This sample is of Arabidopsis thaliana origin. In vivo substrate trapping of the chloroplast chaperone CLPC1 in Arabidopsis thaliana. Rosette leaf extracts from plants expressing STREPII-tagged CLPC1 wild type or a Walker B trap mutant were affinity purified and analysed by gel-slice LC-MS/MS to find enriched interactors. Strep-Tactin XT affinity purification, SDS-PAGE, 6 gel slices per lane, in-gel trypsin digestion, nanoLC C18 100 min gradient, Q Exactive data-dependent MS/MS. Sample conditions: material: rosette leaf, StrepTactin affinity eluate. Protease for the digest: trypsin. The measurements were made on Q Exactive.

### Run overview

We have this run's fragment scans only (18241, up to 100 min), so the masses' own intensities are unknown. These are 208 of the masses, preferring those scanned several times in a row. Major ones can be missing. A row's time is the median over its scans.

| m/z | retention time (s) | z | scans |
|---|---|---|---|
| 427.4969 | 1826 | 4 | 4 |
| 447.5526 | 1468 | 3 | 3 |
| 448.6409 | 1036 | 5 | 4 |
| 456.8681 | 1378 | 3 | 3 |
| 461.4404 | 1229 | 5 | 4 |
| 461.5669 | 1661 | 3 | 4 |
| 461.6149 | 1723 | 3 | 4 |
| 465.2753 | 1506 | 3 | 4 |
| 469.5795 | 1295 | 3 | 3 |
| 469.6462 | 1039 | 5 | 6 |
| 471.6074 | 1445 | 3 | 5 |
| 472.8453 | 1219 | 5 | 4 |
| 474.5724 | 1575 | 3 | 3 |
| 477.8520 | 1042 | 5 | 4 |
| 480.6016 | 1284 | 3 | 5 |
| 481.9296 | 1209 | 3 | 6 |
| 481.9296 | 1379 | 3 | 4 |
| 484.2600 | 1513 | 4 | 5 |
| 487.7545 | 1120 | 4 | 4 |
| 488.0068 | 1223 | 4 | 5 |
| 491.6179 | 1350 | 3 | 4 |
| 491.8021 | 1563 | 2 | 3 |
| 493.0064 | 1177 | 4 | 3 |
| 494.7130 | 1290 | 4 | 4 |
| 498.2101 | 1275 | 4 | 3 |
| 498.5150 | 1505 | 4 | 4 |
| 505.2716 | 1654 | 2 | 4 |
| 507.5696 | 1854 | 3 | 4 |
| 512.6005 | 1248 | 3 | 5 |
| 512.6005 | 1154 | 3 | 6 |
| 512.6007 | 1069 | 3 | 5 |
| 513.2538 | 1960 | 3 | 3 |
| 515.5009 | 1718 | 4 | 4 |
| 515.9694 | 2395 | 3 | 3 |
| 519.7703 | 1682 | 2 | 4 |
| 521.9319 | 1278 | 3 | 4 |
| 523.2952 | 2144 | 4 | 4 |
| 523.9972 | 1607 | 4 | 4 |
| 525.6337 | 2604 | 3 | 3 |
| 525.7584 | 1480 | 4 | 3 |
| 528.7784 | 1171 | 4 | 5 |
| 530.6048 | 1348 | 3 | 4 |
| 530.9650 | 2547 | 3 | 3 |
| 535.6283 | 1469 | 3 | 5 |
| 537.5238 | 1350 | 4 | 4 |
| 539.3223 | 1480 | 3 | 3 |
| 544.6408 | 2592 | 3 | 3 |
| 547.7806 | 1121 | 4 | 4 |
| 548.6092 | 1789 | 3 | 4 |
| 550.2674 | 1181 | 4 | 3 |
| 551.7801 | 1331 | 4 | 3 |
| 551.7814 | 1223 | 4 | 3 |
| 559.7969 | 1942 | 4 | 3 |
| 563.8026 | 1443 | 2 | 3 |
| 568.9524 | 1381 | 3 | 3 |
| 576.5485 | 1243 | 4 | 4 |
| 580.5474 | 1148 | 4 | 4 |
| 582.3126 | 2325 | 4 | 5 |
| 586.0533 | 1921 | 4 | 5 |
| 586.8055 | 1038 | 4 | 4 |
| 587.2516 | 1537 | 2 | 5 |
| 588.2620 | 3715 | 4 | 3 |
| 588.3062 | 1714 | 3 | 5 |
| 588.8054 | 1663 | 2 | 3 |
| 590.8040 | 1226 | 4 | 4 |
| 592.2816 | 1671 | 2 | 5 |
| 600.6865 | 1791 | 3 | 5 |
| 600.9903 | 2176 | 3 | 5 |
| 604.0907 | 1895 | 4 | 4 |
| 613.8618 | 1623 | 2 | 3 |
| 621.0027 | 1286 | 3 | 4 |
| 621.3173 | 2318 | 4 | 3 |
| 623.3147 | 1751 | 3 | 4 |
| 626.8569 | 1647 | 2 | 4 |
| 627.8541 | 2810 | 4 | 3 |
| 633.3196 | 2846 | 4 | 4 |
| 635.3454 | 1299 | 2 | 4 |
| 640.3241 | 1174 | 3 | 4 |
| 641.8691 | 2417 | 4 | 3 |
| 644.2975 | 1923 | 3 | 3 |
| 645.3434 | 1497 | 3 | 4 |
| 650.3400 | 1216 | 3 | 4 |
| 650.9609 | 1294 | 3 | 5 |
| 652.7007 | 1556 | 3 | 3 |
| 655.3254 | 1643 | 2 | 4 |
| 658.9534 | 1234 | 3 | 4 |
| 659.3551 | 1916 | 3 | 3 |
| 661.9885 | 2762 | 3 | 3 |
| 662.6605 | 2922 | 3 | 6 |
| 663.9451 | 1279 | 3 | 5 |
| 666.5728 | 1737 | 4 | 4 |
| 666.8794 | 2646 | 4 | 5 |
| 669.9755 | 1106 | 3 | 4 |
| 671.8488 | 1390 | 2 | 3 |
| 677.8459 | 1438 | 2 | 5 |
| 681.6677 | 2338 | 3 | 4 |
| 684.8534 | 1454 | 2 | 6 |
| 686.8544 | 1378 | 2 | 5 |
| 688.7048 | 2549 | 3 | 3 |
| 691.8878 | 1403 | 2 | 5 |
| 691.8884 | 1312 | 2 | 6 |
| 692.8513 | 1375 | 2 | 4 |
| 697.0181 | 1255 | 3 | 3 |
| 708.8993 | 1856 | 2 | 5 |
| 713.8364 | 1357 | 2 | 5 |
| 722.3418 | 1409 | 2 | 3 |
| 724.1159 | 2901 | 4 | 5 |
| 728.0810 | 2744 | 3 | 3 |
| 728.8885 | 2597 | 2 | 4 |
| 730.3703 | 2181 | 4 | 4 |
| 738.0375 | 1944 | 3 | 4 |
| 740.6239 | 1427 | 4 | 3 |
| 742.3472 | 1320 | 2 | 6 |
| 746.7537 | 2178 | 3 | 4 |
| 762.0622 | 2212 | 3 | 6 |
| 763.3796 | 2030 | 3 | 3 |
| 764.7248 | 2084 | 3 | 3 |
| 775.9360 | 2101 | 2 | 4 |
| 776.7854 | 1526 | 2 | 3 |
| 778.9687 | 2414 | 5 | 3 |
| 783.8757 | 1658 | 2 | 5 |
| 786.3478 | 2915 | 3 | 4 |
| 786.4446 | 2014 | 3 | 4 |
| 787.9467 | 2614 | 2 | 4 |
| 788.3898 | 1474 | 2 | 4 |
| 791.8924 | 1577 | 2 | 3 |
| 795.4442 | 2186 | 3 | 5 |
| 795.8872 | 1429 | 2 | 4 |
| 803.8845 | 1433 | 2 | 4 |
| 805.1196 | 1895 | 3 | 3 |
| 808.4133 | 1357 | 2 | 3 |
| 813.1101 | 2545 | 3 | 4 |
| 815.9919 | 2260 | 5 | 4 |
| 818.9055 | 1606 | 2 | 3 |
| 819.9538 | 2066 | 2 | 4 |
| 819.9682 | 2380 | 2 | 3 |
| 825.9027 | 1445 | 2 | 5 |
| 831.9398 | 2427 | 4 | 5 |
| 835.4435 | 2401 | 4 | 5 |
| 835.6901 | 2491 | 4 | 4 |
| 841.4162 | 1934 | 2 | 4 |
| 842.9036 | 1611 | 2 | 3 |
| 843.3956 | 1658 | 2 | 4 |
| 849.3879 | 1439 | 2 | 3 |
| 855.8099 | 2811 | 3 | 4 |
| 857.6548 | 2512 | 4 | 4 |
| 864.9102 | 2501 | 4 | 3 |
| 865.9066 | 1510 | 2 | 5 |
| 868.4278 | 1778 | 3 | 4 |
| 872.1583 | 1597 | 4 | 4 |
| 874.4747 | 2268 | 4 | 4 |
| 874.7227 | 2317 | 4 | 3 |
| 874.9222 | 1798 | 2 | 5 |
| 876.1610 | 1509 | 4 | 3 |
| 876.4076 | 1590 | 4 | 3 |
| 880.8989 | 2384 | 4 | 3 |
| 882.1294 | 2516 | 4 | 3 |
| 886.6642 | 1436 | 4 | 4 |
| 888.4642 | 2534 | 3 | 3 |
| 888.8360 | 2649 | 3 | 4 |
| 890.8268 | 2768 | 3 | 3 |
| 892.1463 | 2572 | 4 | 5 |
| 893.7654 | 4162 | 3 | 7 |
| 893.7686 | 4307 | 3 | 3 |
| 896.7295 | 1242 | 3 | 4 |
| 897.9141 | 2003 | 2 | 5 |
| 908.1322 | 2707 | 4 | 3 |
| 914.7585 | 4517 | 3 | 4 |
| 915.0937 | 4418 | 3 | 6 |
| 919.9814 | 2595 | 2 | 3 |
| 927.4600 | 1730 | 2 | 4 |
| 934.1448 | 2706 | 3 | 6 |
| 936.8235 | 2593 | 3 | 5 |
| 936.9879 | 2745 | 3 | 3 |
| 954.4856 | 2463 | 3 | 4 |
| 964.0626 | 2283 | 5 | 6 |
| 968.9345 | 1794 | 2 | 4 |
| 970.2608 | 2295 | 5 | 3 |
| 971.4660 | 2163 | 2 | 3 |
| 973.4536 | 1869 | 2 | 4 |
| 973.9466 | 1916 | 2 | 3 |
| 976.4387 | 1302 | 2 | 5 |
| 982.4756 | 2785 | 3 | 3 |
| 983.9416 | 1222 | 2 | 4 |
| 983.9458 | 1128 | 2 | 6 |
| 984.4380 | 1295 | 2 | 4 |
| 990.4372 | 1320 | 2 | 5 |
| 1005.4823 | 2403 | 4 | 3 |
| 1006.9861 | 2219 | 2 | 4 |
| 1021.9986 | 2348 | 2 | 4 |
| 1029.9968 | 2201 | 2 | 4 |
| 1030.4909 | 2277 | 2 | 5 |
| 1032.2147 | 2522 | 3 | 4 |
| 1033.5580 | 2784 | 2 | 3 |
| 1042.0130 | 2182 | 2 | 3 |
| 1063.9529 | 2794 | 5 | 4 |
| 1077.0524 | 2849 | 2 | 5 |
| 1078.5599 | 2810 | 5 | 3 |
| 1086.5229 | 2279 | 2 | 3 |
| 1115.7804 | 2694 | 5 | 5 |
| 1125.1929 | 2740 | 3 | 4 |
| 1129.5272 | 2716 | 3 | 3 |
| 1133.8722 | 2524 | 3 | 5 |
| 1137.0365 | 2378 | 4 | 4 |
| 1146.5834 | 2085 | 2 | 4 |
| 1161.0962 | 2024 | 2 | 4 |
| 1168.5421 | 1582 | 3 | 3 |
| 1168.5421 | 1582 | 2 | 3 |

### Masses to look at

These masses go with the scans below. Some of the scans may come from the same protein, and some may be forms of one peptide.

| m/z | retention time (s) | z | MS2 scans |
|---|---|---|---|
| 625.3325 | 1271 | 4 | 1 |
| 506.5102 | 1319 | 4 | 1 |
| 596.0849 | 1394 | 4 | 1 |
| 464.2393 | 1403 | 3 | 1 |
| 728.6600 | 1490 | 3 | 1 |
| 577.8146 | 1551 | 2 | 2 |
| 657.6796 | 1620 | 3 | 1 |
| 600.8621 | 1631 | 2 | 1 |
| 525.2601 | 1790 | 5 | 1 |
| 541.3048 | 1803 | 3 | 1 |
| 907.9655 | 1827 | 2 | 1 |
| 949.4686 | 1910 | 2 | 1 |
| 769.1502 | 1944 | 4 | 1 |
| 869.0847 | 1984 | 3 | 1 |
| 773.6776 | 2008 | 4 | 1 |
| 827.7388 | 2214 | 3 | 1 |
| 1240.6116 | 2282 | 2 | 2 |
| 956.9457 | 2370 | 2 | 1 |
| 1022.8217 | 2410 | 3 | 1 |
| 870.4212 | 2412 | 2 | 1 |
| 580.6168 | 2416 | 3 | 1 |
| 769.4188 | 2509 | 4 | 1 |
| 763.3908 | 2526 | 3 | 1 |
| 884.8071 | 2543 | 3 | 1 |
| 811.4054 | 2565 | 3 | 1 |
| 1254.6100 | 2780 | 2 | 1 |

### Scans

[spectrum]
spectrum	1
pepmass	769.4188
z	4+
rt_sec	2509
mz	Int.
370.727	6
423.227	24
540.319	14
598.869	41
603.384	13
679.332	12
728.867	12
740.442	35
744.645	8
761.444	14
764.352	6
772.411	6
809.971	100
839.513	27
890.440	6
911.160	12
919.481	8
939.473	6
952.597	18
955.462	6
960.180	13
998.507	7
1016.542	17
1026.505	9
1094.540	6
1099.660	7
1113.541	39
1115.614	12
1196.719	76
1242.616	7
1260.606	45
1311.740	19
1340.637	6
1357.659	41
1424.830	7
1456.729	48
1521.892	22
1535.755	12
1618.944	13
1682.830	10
Annotated peaks: 603.384 -> y5, 740.442 -> y6, 370.727 -> y6++, 839.513 -> y7, 952.597 -> y8, 1099.660 -> y9, 1196.719 -> y10, 598.869 -> y10++, 1311.740 -> y11, 1424.830 -> y12, 1521.892 -> y13, 761.444 -> y13++, 1618.944 -> y14, 809.971 -> y14++, 540.319 -> y14+++, 911.160 -> y24+++, 960.180 -> y25+++, 1115.614 -> b10, 1456.729 -> b13, 728.867 -> b13++, 1535.755 -> b14-H2O, 423.227 -> DPPL internal
Best match: VPFSAFRPVNPEDPPLDPFLVHTLTIR
P(correct): 0.98
From: Protein HIGH CHLOROPHYLL FLUORESCENCE PHENOTYPE 173, chloroplastic (HCF173, Q8W4D6)

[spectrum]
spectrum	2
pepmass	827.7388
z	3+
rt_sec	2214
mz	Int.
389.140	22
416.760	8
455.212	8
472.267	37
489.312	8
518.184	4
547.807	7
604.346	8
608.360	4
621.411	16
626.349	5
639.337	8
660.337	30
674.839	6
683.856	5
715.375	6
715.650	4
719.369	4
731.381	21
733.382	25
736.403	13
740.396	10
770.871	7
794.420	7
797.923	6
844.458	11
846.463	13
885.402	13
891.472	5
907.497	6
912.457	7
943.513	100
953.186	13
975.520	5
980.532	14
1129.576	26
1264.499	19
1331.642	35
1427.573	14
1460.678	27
Annotated peaks: 489.312 -> y5, 604.346 -> y6, 733.382 -> y7, 846.463 -> y8, 943.513 -> y9, 472.267 -> y9++, 1129.576 -> y11, 1331.642 -> y13, 1460.678 -> y14, 715.375 -> y7-H2O, 626.349 -> b7-H2O, 639.337 -> PIEDLA internal
Best match: SALVTTAYDVEN(+0.98)SGEPIEDLATGK
P(correct): 0.90
From: Subtilisin-like protease SBT1.4 (SBT1.4, Q9LVJ1)

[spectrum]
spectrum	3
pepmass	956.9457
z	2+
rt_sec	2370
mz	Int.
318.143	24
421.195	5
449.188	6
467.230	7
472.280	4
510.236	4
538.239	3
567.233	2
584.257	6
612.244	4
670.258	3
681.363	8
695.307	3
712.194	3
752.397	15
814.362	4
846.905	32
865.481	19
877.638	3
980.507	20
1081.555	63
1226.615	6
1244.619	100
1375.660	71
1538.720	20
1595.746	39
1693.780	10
Annotated peaks: 467.230 -> y3, 681.363 -> y5, 752.397 -> y6, 865.481 -> y7, 980.507 -> y8, 1081.555 -> y9, 1244.619 -> y10, 1375.660 -> y11, 1538.720 -> y12, 1595.746 -> y13, 846.905 -> y14++, 318.143 -> b3, 1226.615 -> y10-H2O, 449.188 -> PGYM internal
Best match: GYPGYMYTDLATIYER
P(correct): 0.99
From: V-type proton ATPase subunit B3 (VHA-B3, Q8W4E2) (or a close relative)

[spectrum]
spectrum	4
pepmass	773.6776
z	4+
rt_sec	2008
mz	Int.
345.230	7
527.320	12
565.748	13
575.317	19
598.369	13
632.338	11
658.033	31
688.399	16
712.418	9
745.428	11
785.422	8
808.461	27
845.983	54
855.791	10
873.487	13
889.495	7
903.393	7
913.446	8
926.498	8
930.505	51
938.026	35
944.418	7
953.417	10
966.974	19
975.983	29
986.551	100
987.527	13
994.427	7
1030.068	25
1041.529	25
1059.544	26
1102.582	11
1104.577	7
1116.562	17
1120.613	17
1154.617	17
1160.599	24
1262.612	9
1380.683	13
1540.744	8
Annotated peaks: 345.230 -> y3, 598.369 -> y6, 712.418 -> y7, 926.498 -> y9, 1041.529 -> y10, 1154.617 -> y11, 845.983 -> y16++, 889.495 -> y17++, 938.026 -> y18++, 986.551 -> y19++, 658.033 -> y19+++, 1030.068 -> y20++, 855.791 -> y25+++, 527.320 -> b5, 808.461 -> b8, 1120.613 -> b11, 1102.582 -> b11-H2O
Best match: KLDVAPPSPQSPPSPPTLKLDDVNPVGLGR
P(correct): 0.90
From: Protein HIGH CHLOROPHYLL FLUORESCENCE PHENOTYPE 173, chloroplastic (HCF173, Q8W4D6)

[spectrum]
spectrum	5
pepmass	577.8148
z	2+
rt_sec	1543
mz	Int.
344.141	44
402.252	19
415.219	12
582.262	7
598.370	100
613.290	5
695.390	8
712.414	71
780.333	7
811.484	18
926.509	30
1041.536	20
Compared with scan 4, the neutral mass is about 1937.07 Da lighter. The peaks in common include scan 4's y6, y7, y9 and y10.
Annotated peaks: 402.252 -> y4, 598.370 -> y6, 712.414 -> y7, 811.484 -> y8, 926.509 -> y9, 1041.536 -> y10, 695.390 -> y7-NH3
Best match: LDDVNPVGLGR
P(correct): 0.99
From: Protein HIGH CHLOROPHYLL FLUORESCENCE PHENOTYPE 173, chloroplastic (HCF173, Q8W4D6)

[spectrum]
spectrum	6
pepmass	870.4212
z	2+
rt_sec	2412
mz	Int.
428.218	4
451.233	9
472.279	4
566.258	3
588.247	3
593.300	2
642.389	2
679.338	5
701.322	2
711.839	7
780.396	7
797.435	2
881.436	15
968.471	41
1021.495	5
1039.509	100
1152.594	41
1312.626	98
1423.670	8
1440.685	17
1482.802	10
Annotated peaks: 451.233 -> y3, 566.258 -> y4, 679.338 -> y5, 780.396 -> y6, 881.436 -> y7, 968.471 -> y8, 1039.509 -> y9, 1152.594 -> y10, 1312.626 -> y11, 1440.685 -> y12, 428.218 -> b4, 588.247 -> b5, 1021.495 -> y9-H2O, 1423.670 -> y12-NH3, 711.839 -> y12-H2O++
Best match: GELQC(+57.02)IASTTLDEFR
P(correct): 0.99
From: Chaperone protein ClpD, chloroplastic (CLPD, P42762)

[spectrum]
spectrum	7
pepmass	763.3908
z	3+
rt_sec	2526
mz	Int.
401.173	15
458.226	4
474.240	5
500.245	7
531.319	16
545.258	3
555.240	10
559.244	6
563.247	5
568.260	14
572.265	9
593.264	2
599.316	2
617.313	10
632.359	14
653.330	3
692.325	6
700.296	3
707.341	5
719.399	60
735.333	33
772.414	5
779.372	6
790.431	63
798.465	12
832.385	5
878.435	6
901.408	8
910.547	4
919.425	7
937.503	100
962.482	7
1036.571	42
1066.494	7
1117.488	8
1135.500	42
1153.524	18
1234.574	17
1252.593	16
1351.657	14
Annotated peaks: 531.319 -> y5, 632.359 -> y6, 719.399 -> y7, 790.431 -> y8, 937.503 -> y9, 1036.571 -> y10, 458.226 -> b5, 572.265 -> b6, 735.333 -> b7, 832.385 -> b8, 919.425 -> b9, 1066.494 -> b10, 1153.524 -> b11, 1252.593 -> b12, 1351.657 -> b13, 772.414 -> y8-H2O, 555.240 -> b6-NH3, 901.408 -> b9-H2O, 1135.500 -> b11-H2O, 1234.574 -> b12-H2O, 707.341 -> a7
Best match: TAGDLNYPSFSVVFASTGEVVK
P(correct): 0.99
From: Subtilisin-like protease SBT1.4 (SBT1.4, Q9LVJ1)

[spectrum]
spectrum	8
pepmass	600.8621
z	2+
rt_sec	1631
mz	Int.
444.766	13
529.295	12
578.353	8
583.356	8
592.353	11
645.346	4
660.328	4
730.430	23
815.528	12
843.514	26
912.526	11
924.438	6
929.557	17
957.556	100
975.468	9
Annotated peaks: 583.356 -> b5, 730.430 -> b6, 843.514 -> b7, 957.556 -> b8, 929.557 -> a8, 592.353 -> parent-NH3++
Best match: IRELAFLNPK
P(correct): 0.90
From: DNA gyrase subunit B, mitochondrial (GYRBM, Q94BZ7) (or a close relative)

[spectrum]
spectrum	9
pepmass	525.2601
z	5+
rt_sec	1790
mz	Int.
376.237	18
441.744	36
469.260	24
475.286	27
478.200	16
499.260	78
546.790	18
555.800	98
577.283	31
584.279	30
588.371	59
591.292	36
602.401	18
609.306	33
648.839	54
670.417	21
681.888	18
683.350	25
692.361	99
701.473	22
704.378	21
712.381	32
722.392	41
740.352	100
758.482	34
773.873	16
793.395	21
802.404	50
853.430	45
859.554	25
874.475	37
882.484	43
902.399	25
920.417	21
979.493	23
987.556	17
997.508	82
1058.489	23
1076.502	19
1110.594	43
Annotated peaks: 469.260 -> y4, 584.279 -> y5, 712.381 -> y6, 882.484 -> y8, 441.744 -> y8++, 997.508 -> y9, 499.260 -> y9++, 1110.594 -> y10, 555.800 -> y10++, 648.839 -> y11++, 692.361 -> y12++, 802.404 -> y14++, 920.417 -> b8, 1076.502 -> b10, 979.493 -> y9-H2O, 546.790 -> y10-H2O++, 683.350 -> y12-H2O++, 793.395 -> y14-H2O++, 902.399 -> b8-H2O, 1058.489 -> b10-H2O
Best match: QKEQFSDGVGYSWIDGLKDHANK
P(correct): 0.99
From: Asparagine synthetase [glutamine-hydrolyzing] 2 (ASN2, Q9LV77) (or a close relative)
Likely interfering peptide: KVITLDM(+15.99)GLLVAGTK, 3+, precursor 525.65. Ions: 475.286 -> y5, 588.371 -> y6, 670.417 -> b6, 758.482 -> y8, 874.475 -> b8, 987.556 -> b9

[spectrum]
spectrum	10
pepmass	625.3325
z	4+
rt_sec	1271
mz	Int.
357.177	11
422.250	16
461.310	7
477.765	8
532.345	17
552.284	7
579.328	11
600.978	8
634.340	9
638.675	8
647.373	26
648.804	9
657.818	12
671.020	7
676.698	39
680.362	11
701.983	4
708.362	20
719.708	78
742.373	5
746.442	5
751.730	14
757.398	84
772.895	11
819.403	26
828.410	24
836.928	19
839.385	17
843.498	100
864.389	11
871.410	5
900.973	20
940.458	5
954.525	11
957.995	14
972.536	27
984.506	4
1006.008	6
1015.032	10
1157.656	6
Annotated peaks: 461.310 -> y4, 532.345 -> y5, 647.373 -> y6, 746.442 -> y7, 843.498 -> y8, 422.250 -> y8++, 972.536 -> y9, 1157.656 -> y11, 579.328 -> y11++, 708.362 -> y13++, 772.895 -> y14++, 836.928 -> y15++, 900.973 -> y16++, 600.978 -> y16+++, 638.675 -> y17+++, 676.698 -> y18+++, 719.708 -> y19+++, 757.398 -> y20+++, 954.525 -> b8, 477.765 -> b8++, 828.410 -> b14++, 1006.008 -> y18-NH3++, 680.362 -> b6-H2O, 819.403 -> b14-H2O++, 357.177 -> IEN internal
Best match: EVIENLKQEEEGKEPVDASVKK
P(correct): 0.99
From: Nucleolar protein 56 (At1g56110, A0A178WNA8)

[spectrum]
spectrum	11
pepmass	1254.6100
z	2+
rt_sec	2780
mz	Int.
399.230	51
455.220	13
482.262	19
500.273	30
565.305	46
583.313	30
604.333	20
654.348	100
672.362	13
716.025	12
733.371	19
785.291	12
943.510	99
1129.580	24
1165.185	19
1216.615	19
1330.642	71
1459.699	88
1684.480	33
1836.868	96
Annotated peaks: 604.333 -> y6, 733.371 -> y7, 943.510 -> y9, 1129.580 -> y11, 1216.615 -> y12, 1330.642 -> y13, 1459.699 -> y14, 1836.868 -> y17, 399.230 -> b4, 500.273 -> b5, 672.362 -> b7, 482.262 -> b5-H2O, 583.313 -> b6-H2O, 654.348 -> b7-H2O, 455.220 -> PIED internal
Best match: (+27.99)-SALVTTAYDVENSGEPIEDLATGK
P(correct): 0.30
Could also be: S(+27.99)ALVTTAYDVENSGEPIEDLATGK (prob. 0.05)
Localization is not certain.
From: Subtilisin-like protease SBT1.4 (SBT1.4, Q9LVJ1), if the peptide is right

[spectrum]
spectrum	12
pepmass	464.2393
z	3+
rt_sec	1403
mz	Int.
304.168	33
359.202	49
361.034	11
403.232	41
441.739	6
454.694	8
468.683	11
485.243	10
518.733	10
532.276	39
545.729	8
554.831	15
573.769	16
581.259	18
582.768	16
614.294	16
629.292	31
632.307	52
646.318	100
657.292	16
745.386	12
Annotated peaks: 403.232 -> y3, 532.276 -> y4, 646.318 -> y5, 485.243 -> b5, 632.307 -> b6, 745.386 -> b7, 629.292 -> y5-NH3, 614.294 -> b6-H2O
Best match: GPSKDFINEVER
P(correct): 0.90
From: T-complex protein 1 subunit gamma (CCT3, Q84WV1)

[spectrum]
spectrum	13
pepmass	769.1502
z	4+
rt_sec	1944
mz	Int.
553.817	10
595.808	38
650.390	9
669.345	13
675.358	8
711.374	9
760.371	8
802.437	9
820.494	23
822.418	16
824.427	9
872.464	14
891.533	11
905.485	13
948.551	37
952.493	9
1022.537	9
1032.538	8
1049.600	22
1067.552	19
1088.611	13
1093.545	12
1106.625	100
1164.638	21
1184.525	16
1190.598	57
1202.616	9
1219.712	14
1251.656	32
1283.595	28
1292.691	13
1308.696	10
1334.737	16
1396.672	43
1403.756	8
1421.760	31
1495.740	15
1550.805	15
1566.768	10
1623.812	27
Annotated peaks: 650.390 -> y5, 820.494 -> y7, 891.533 -> y8, 948.551 -> y9, 1049.600 -> y10, 1106.625 -> y11, 553.817 -> y11++, 1219.712 -> y12, 1334.737 -> y13, 1421.760 -> y14, 1550.805 -> y15, 1251.656 -> y23++, 872.464 -> y24+++, 905.485 -> y25+++, 1088.611 -> y11-H2O, 1403.756 -> y14-H2O, 952.493 -> y18-NH3++
Best match: AC(+57.02)GAVIVNRPDELQESDIGTGAGLFEVKK
P(correct): 0.90
From: T-complex protein 1 subunit gamma (CCT3, Q84WV1)

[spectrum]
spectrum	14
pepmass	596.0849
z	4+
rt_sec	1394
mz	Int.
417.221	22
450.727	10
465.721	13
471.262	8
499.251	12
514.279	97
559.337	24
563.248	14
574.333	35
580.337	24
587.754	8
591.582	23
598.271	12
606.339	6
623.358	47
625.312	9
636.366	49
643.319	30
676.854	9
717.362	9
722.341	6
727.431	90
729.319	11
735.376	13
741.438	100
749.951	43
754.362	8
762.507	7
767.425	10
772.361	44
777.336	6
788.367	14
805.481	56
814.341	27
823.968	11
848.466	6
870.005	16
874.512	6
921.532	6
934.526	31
Annotated peaks: 417.221 -> y4, 514.279 -> y5, 643.319 -> y6, 772.361 -> y7, 450.727 -> y8++, 767.425 -> y14++, 823.968 -> y15++, 874.512 -> y16++, 471.262 -> b5, 735.376 -> b7, 848.466 -> b8, 559.337 -> b10++, 636.366 -> b12++, 741.438 -> b14++, 805.481 -> b15++, 870.005 -> b16++, 580.337 -> b16+++, 934.526 -> b17++, 623.358 -> b17+++, 625.312 -> y6-H2O, 754.362 -> y7-H2O, 717.362 -> b7-H2O, 591.582 -> parent-H2O++++
Best match: RSGLGYTIIRPGPLKEEPGGQR
P(correct): 0.99
From: Protein HIGH CHLOROPHYLL FLUORESCENCE PHENOTYPE 173, chloroplastic (HCF173, Q8W4D6)

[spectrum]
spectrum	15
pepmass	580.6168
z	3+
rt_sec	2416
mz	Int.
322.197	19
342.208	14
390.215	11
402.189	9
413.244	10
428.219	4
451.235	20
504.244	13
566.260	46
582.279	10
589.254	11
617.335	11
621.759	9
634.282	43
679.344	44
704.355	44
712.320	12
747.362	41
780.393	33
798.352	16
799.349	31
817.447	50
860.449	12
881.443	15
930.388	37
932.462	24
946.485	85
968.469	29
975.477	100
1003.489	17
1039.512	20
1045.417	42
Same neutral mass as scan 6, at another charge and at about the same time. Shared peaks include scan 6's b4, y3, y4, y5, y6, y7, y8 and y9.
Annotated peaks: 451.235 -> y3, 566.260 -> y4, 679.344 -> y5, 780.393 -> y6, 881.443 -> y7, 968.469 -> y8, 1039.512 -> y9, 428.219 -> b4
Best match: GELQC(+57.02)IASTTLDEFR
P(correct): 0.99
From: Chaperone protein ClpD, chloroplastic (CLPD, P42762)
Likely interfering peptide: AIDLIDEAGSR, 2+, precursor 580.30. Ions: 390.215 -> y4, 413.244 -> b4, 634.282 -> y6, 860.449 -> y8, 975.477 -> y9

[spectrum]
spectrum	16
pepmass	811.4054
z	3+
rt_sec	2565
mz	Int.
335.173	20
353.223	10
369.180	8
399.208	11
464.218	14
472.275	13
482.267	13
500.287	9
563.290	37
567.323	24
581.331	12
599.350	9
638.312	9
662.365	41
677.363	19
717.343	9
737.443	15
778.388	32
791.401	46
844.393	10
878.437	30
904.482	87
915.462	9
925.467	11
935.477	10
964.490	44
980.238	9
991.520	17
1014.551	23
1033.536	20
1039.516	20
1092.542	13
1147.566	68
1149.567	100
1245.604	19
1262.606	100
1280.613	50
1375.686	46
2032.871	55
Annotated peaks: 335.173 -> y3, 464.218 -> y4, 563.290 -> y5, 662.365 -> y6, 791.401 -> y7, 904.482 -> y8, 1033.536 -> y9, 1147.566 -> y10, 1262.606 -> y11, 1375.686 -> y12, 599.350 -> b6, 482.267 -> b5-H2O, 581.331 -> b6-H2O, 1039.516 -> b11-H2O
Best match: EGVITVADGNTLDNELEVVEGMK
P(correct): 0.99
From: Chaperonin CPN60-like 2, mitochondrial (At3g13860, Q93ZM7)

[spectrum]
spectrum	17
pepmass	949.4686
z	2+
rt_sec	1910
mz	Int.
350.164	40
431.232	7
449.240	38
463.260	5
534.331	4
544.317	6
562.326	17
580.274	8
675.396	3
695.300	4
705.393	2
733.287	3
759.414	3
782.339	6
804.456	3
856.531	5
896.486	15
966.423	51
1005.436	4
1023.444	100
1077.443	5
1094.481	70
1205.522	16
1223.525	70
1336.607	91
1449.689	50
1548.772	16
Annotated peaks: 580.274 -> y5, 695.300 -> y6, 782.339 -> y7, 966.423 -> y9, 1023.444 -> y10, 1094.481 -> y11, 1223.525 -> y12, 1336.607 -> y13, 1548.772 -> y15, 449.240 -> b4, 562.326 -> b5, 804.456 -> b7, 1449.689 -> b14, 1005.436 -> y10-H2O, 1077.443 -> y11-NH3, 1205.522 -> y12-H2O, 431.232 -> b4-H2O, 544.317 -> b5-H2O, 534.331 -> a5
Best match: SYVVILEAGPSSDMSQSK
P(correct): 0.99
From: Protein HIGH CHLOROPHYLL FLUORESCENCE PHENOTYPE 173, chloroplastic (HCF173, Q8W4D6)

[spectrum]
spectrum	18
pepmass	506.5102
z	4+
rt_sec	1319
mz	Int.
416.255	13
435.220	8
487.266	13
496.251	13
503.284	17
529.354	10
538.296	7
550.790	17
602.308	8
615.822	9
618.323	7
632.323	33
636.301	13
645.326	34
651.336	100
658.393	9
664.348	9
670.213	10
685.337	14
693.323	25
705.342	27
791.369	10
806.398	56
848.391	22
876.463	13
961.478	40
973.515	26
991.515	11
Annotated peaks: 416.255 -> y4, 503.284 -> y5, 618.323 -> y6, 705.342 -> y7, 806.398 -> y8, 991.515 -> y9, 496.251 -> y9++, 632.323 -> y16+++, 651.336 -> y17+++, 973.515 -> y9-H2O
Best match: AGDQIRDYIK(+57.02)TSDSPTAK
P(correct): 0.35
From: Subtilisin-like protease SBT1.4 (SBT1.4, Q9LVJ1), if the peptide is right

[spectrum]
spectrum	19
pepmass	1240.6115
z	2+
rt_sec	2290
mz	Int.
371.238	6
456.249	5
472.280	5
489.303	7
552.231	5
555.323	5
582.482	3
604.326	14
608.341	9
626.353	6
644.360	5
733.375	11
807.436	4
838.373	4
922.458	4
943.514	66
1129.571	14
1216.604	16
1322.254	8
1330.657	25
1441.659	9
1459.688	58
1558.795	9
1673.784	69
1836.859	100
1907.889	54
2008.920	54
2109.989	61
Relative to scan 2, this peptide measures about 0.99 Da lighter. Shared peaks include scan 2's y5, y7, y9 and y11. Moved by the same mass: that scan's y13 to 1330.657, y14 to 1459.688.
Annotated peaks: 489.303 -> y5, 604.326 -> y6, 733.375 -> y7, 943.514 -> y9, 1129.571 -> y11, 1216.604 -> y12, 1330.657 -> y13, 1459.688 -> y14, 1673.784 -> y16, 1836.859 -> y17, 1907.889 -> y18, 2008.920 -> y19, 2109.989 -> y20, 472.280 -> b5, 644.360 -> b7, 807.436 -> b8, 922.458 -> b9, 1441.659 -> y14-H2O, 555.323 -> b6-H2O, 626.353 -> b7-H2O
Best match: SALVTTAYDVENSGEPIEDLATGK
P(correct): 0.99
From: Subtilisin-like protease SBT1.4 (SBT1.4, Q9LVJ1)

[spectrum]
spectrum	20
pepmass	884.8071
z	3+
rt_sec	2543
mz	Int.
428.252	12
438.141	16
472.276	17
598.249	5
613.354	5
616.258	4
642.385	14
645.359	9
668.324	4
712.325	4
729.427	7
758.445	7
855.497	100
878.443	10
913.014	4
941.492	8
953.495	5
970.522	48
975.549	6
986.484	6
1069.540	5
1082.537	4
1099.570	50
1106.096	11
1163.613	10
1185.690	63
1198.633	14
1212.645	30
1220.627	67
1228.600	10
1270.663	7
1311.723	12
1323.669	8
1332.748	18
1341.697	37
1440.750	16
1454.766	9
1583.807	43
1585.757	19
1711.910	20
Annotated peaks: 645.359 -> y6, 758.445 -> y7, 855.497 -> y8, 428.252 -> y8++, 970.522 -> y9, 1099.570 -> y10, 1212.645 -> y11, 1341.697 -> y12, 1454.766 -> y13, 1583.807 -> y14, 1711.910 -> y15, 913.014 -> y16++, 1106.096 -> y20++, 1163.613 -> y21++, 1220.627 -> y22++, 941.492 -> b9, 1198.633 -> b11, 1311.723 -> b12, 1440.750 -> b13, 953.495 -> y9-NH3, 1082.537 -> y10-NH3, 1323.669 -> y12-H2O, 712.325 -> b7-NH3
Best match: IVNDGETVLKEIELEDPLENVGVK
P(correct): 0.99
From: Chaperonin 60 subunit beta 4, chloroplastic (CPN60B4, Q9C667)

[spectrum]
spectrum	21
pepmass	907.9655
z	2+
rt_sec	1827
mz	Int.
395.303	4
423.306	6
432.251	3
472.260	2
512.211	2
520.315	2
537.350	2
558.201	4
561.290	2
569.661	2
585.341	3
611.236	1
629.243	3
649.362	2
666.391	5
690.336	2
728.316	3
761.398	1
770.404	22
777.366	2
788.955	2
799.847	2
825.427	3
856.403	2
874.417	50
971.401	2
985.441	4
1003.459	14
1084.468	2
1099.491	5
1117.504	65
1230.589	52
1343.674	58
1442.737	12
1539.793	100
Annotated peaks: 432.251 -> y4, 561.290 -> y5, 690.336 -> y6, 777.366 -> y7, 874.417 -> y8, 1003.459 -> y9, 1117.504 -> y10, 1230.589 -> y11, 1343.674 -> y12, 1442.737 -> y13, 1539.793 -> y14, 770.404 -> y14++, 472.260 -> b4, 585.341 -> b5, 856.403 -> y8-H2O, 985.441 -> y9-H2O, 1099.491 -> y10-H2O, 761.398 -> y14-H2O++, 825.427 -> y15-H2O++, 629.243 -> PSEEDA internal
Best match: FQPVLINEPSEEDAVK
P(correct): 0.99
From: Chaperone protein ClpD, chloroplastic (CLPD, P42762)

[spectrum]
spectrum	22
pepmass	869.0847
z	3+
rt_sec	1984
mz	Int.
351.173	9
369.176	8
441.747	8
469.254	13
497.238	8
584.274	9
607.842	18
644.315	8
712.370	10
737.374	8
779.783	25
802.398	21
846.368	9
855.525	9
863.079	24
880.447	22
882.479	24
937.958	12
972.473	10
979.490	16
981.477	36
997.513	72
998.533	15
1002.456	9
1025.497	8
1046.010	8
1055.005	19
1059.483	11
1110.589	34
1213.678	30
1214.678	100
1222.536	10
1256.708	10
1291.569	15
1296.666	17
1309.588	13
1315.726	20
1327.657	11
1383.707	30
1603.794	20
Compared with scan 9, the neutral mass is about 17.03 Da lighter. Recurring here: that scan's y4, y5, y6, y8, y8++, y9, y10 and y14++. Shifted by that mass: scan 9's b10 to 1059.483.
Annotated peaks: 469.254 -> y4, 584.274 -> y5, 712.370 -> y6, 882.479 -> y8, 441.747 -> y8++, 997.513 -> y9, 1110.589 -> y10, 1296.666 -> y11, 1383.707 -> y12, 1603.794 -> y14, 802.398 -> y14++, 880.447 -> y16++, 937.958 -> y17++, 981.477 -> y18++, 1055.005 -> y19++, 369.176 -> b3, 497.238 -> b4, 644.315 -> b5, 846.368 -> b7, 1002.456 -> b9, 1059.483 -> b10, 1222.536 -> b11, 1309.588 -> b12, 979.490 -> y9-H2O, 972.473 -> y18-H2O++, 1046.010 -> y19-H2O++, 351.173 -> b3-H2O, 1291.569 -> b12-H2O, 863.079 -> parent-H2O+++
Best match: (-17.03)-QKEQFSDGVGYSWIDGLKDHANK
P(correct): 0.99
From: Asparagine synthetase [glutamine-hydrolyzing] 2 (ASN2, Q9LV77) (or a close relative)

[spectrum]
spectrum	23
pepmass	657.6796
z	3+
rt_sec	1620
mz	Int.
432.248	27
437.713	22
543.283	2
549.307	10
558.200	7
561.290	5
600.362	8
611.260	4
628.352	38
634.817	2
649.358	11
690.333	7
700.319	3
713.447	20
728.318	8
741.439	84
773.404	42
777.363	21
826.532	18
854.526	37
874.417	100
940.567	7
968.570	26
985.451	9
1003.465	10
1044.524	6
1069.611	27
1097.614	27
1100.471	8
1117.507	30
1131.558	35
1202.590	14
Relative to scan 21, the neutral mass is about 156.10 Da heavier. The peaks in common include scan 21's y4, y5, y6, y7, y8, y9 and y10. Shifted by that mass: that scan's b4 to 628.352 (b5 here), b5 to 741.439 (b6 here).
Annotated peaks: 432.248 -> y4, 561.290 -> y5, 690.333 -> y6, 777.363 -> y7, 874.417 -> y8, 437.713 -> y8++, 1003.465 -> y9, 1117.507 -> y10, 628.352 -> b5, 741.439 -> b6, 854.526 -> b7, 968.570 -> b8, 1097.614 -> b9, 549.307 -> b9++, 543.283 -> y5-H2O, 985.451 -> y9-H2O, 1100.471 -> y10-NH3, 600.362 -> a5, 713.447 -> a6, 826.532 -> a7, 1069.611 -> a9
Best match: RFQPVLINEPSEEDAVK
P(correct): 0.99
From: Chaperone protein ClpD, chloroplastic (CLPD, P42762)
Likely interfering peptide: IASGDVPETIEGK, 2+, precursor 658.34. Ions: 773.404 -> y7, 1044.524 -> y10, 1131.558 -> y11, 1202.590 -> y12

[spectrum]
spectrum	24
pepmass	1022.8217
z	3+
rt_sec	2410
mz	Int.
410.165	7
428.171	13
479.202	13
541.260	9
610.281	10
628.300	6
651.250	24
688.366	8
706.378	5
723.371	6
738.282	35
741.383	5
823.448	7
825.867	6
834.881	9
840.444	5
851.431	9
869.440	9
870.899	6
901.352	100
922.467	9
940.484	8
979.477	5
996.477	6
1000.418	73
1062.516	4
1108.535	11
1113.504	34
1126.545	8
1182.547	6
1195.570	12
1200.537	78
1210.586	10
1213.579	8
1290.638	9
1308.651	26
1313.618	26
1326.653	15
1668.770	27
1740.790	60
Annotated peaks: 479.202 -> y4, 651.250 -> y6, 738.282 -> y7, 901.352 -> y8, 1000.418 -> y9, 1113.504 -> y10, 1200.537 -> y11, 1313.618 -> y12, 1740.790 -> y16, 870.899 -> y16++, 706.378 -> b7, 869.440 -> b8, 940.484 -> b9, 1126.545 -> b11, 1213.579 -> b12, 1326.653 -> b13, 688.366 -> b7-H2O, 851.431 -> b8-H2O, 922.467 -> b9-H2O, 979.477 -> b10-H2O, 1108.535 -> b11-H2O, 1195.570 -> b12-H2O, 1308.651 -> b13-H2O, 541.260 -> PDSQL internal
Best match: VFTGTSLYAGESLPDSQLSLVYSGDC(+57.02)GSR
P(correct): 0.99
From: Subtilisin-like protease SBT1.4 (SBT1.4, Q9LVJ1)

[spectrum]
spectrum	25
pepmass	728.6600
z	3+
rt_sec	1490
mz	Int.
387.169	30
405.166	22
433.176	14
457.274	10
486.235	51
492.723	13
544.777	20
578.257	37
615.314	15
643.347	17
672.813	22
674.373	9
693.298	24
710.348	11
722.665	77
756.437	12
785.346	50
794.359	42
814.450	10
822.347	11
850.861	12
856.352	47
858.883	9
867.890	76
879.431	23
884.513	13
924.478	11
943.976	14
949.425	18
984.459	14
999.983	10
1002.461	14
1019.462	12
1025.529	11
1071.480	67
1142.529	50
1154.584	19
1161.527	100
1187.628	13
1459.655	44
Annotated peaks: 578.257 -> y6, 693.298 -> y7, 856.352 -> y8, 984.459 -> y9, 492.723 -> y9++, 1071.480 -> y10, 1142.529 -> y11, 672.813 -> y13++, 1459.655 -> y14, 794.359 -> y15++, 867.890 -> y16++, 949.425 -> y17++, 785.346 -> y15-H2O++, 858.883 -> y16-H2O++, 1019.462 -> y19-H2O++, 433.176 -> b4-NH3, 822.347 -> b7-H2O, 722.665 -> parent-H2O+++
Best match: QGTYFQDTTASKYDGGMDAK
P(correct): 0.99
From: Protein HIGH CHLOROPHYLL FLUORESCENCE PHENOTYPE 173, chloroplastic (HCF173, Q8W4D6)

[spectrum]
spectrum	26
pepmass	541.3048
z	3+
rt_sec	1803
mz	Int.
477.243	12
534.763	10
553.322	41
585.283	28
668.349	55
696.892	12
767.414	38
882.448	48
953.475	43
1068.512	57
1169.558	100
Annotated peaks: 553.322 -> y5, 668.349 -> y6, 767.414 -> y7, 882.448 -> y8, 953.475 -> y9, 477.243 -> y9++, 1068.512 -> y10, 534.763 -> y10++, 1169.558 -> y11, 585.283 -> y11++
Best match: IIILTDADVDGAHIR
P(correct): 0.99
From: DNA gyrase subunit B, mitochondrial (GYRBM, Q94BZ7) (or a close relative)

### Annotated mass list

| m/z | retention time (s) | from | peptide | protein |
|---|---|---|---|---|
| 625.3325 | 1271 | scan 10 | EVIENLKQEEEGKEPVDASVKK | Nucleolar protein 56 (A0A178WNA8) |
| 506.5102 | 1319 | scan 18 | AGDQIRDYIK(+57.02)TSDSPTAK (only a guess) | SBT1.4, if the peptide is right |
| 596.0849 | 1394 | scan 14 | RSGLGYTIIRPGPLKEEPGGQR | HCF173 |
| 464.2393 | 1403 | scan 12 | GPSKDFINEVER | CCT3 |
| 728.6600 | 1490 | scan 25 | QGTYFQDTTASKYDGGMDAK | HCF173 |
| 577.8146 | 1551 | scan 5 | LDDVNPVGLGR | HCF173 |
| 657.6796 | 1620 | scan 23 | RFQPVLINEPSEEDAVK | CLPD |
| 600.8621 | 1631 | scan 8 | IRELAFLNPK | GYRBM (or a close relative) |
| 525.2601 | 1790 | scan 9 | QKEQFSDGVGYSWIDGLKDHANK | ASN2 (or a close relative) |
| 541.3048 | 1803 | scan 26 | IIILTDADVDGAHIR | GYRBM (or a close relative) |
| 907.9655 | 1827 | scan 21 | FQPVLINEPSEEDAVK | CLPD |
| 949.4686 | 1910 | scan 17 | SYVVILEAGPSSDMSQSK | HCF173 |
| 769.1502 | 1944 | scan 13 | AC(+57.02)GAVIVNRPDELQESDIGTGAGLFEVKK | CCT3 |
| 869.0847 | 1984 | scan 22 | (-17.03)-QKEQFSDGVGYSWIDGLKDHANK | ASN2 (or a close relative) |
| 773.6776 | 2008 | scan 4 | KLDVAPPSPQSPPSPPTLKLDDVNPVGLGR | HCF173 |
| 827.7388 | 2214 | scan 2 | SALVTTAYDVEN(+0.98)SGEPIEDLATGK | SBT1.4 |
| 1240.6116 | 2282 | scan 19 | SALVTTAYDVENSGEPIEDLATGK | SBT1.4 |
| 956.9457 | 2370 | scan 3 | GYPGYMYTDLATIYER | VHA-B3 (or a close relative) |
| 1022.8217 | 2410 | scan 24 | VFTGTSLYAGESLPDSQLSLVYSGDC(+57.02)GSR | SBT1.4 |
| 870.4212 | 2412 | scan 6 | GELQC(+57.02)IASTTLDEFR | CLPD |
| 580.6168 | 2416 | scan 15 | GELQC(+57.02)IASTTLDEFR | CLPD |
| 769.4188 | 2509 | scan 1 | VPFSAFRPVNPEDPPLDPFLVHTLTIR | HCF173 |
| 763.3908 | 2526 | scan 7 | TAGDLNYPSFSVVFASTGEVVK | SBT1.4 |
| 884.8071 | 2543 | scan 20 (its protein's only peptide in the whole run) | IVNDGETVLKEIELEDPLENVGVK | CPN60B4 (rests on one peptide) |
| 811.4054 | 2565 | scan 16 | EGVITVADGNTLDNELEVVEGMK | At3g13860 |
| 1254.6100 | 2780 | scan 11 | (+27.99)-SALVTTAYDVENSGEPIEDLATGK (only a guess) | SBT1.4, if the peptide is right |

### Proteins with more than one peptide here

- Scans 1, 4, 5, 14, 17 and 25: 6 peptides of Protein HIGH CHLOROPHYLL FLUORESCENCE PHENOTYPE 173, chloroplastic (HCF173, Q8W4D6). These scans cover residues 82-111, 298-317, 369-386, 403-429 and 500-521 of its 598 residues.
- Scans 2, 7, 19 and 24: 3 peptides of Subtilisin-like protease SBT1.4 (SBT1.4, Q9LVJ1). These scans cover residues 359-387, 573-596 and 661-682 of its 777 residues. Scans 11 and 18 may belong here too.
- Scans 6, 15, 21 and 23: 3 peptides of Chaperone protein ClpD, chloroplastic (CLPD, P42762). These scans cover residues 420-434 and 446-462 of its 945 residues.
- Scans 8 and 26: 2 peptides of DNA gyrase subunit B, mitochondrial (GYRBM, Q94BZ7). These scans cover residues 282-291 and 588-602 of its 732 residues. Each could also come from a close relative.
- Scans 12 and 13: 2 peptides of T-complex protein 1 subunit gamma (CCT3, Q84WV1). These scans cover residues 326-354 and 378-389 of its 555 residues.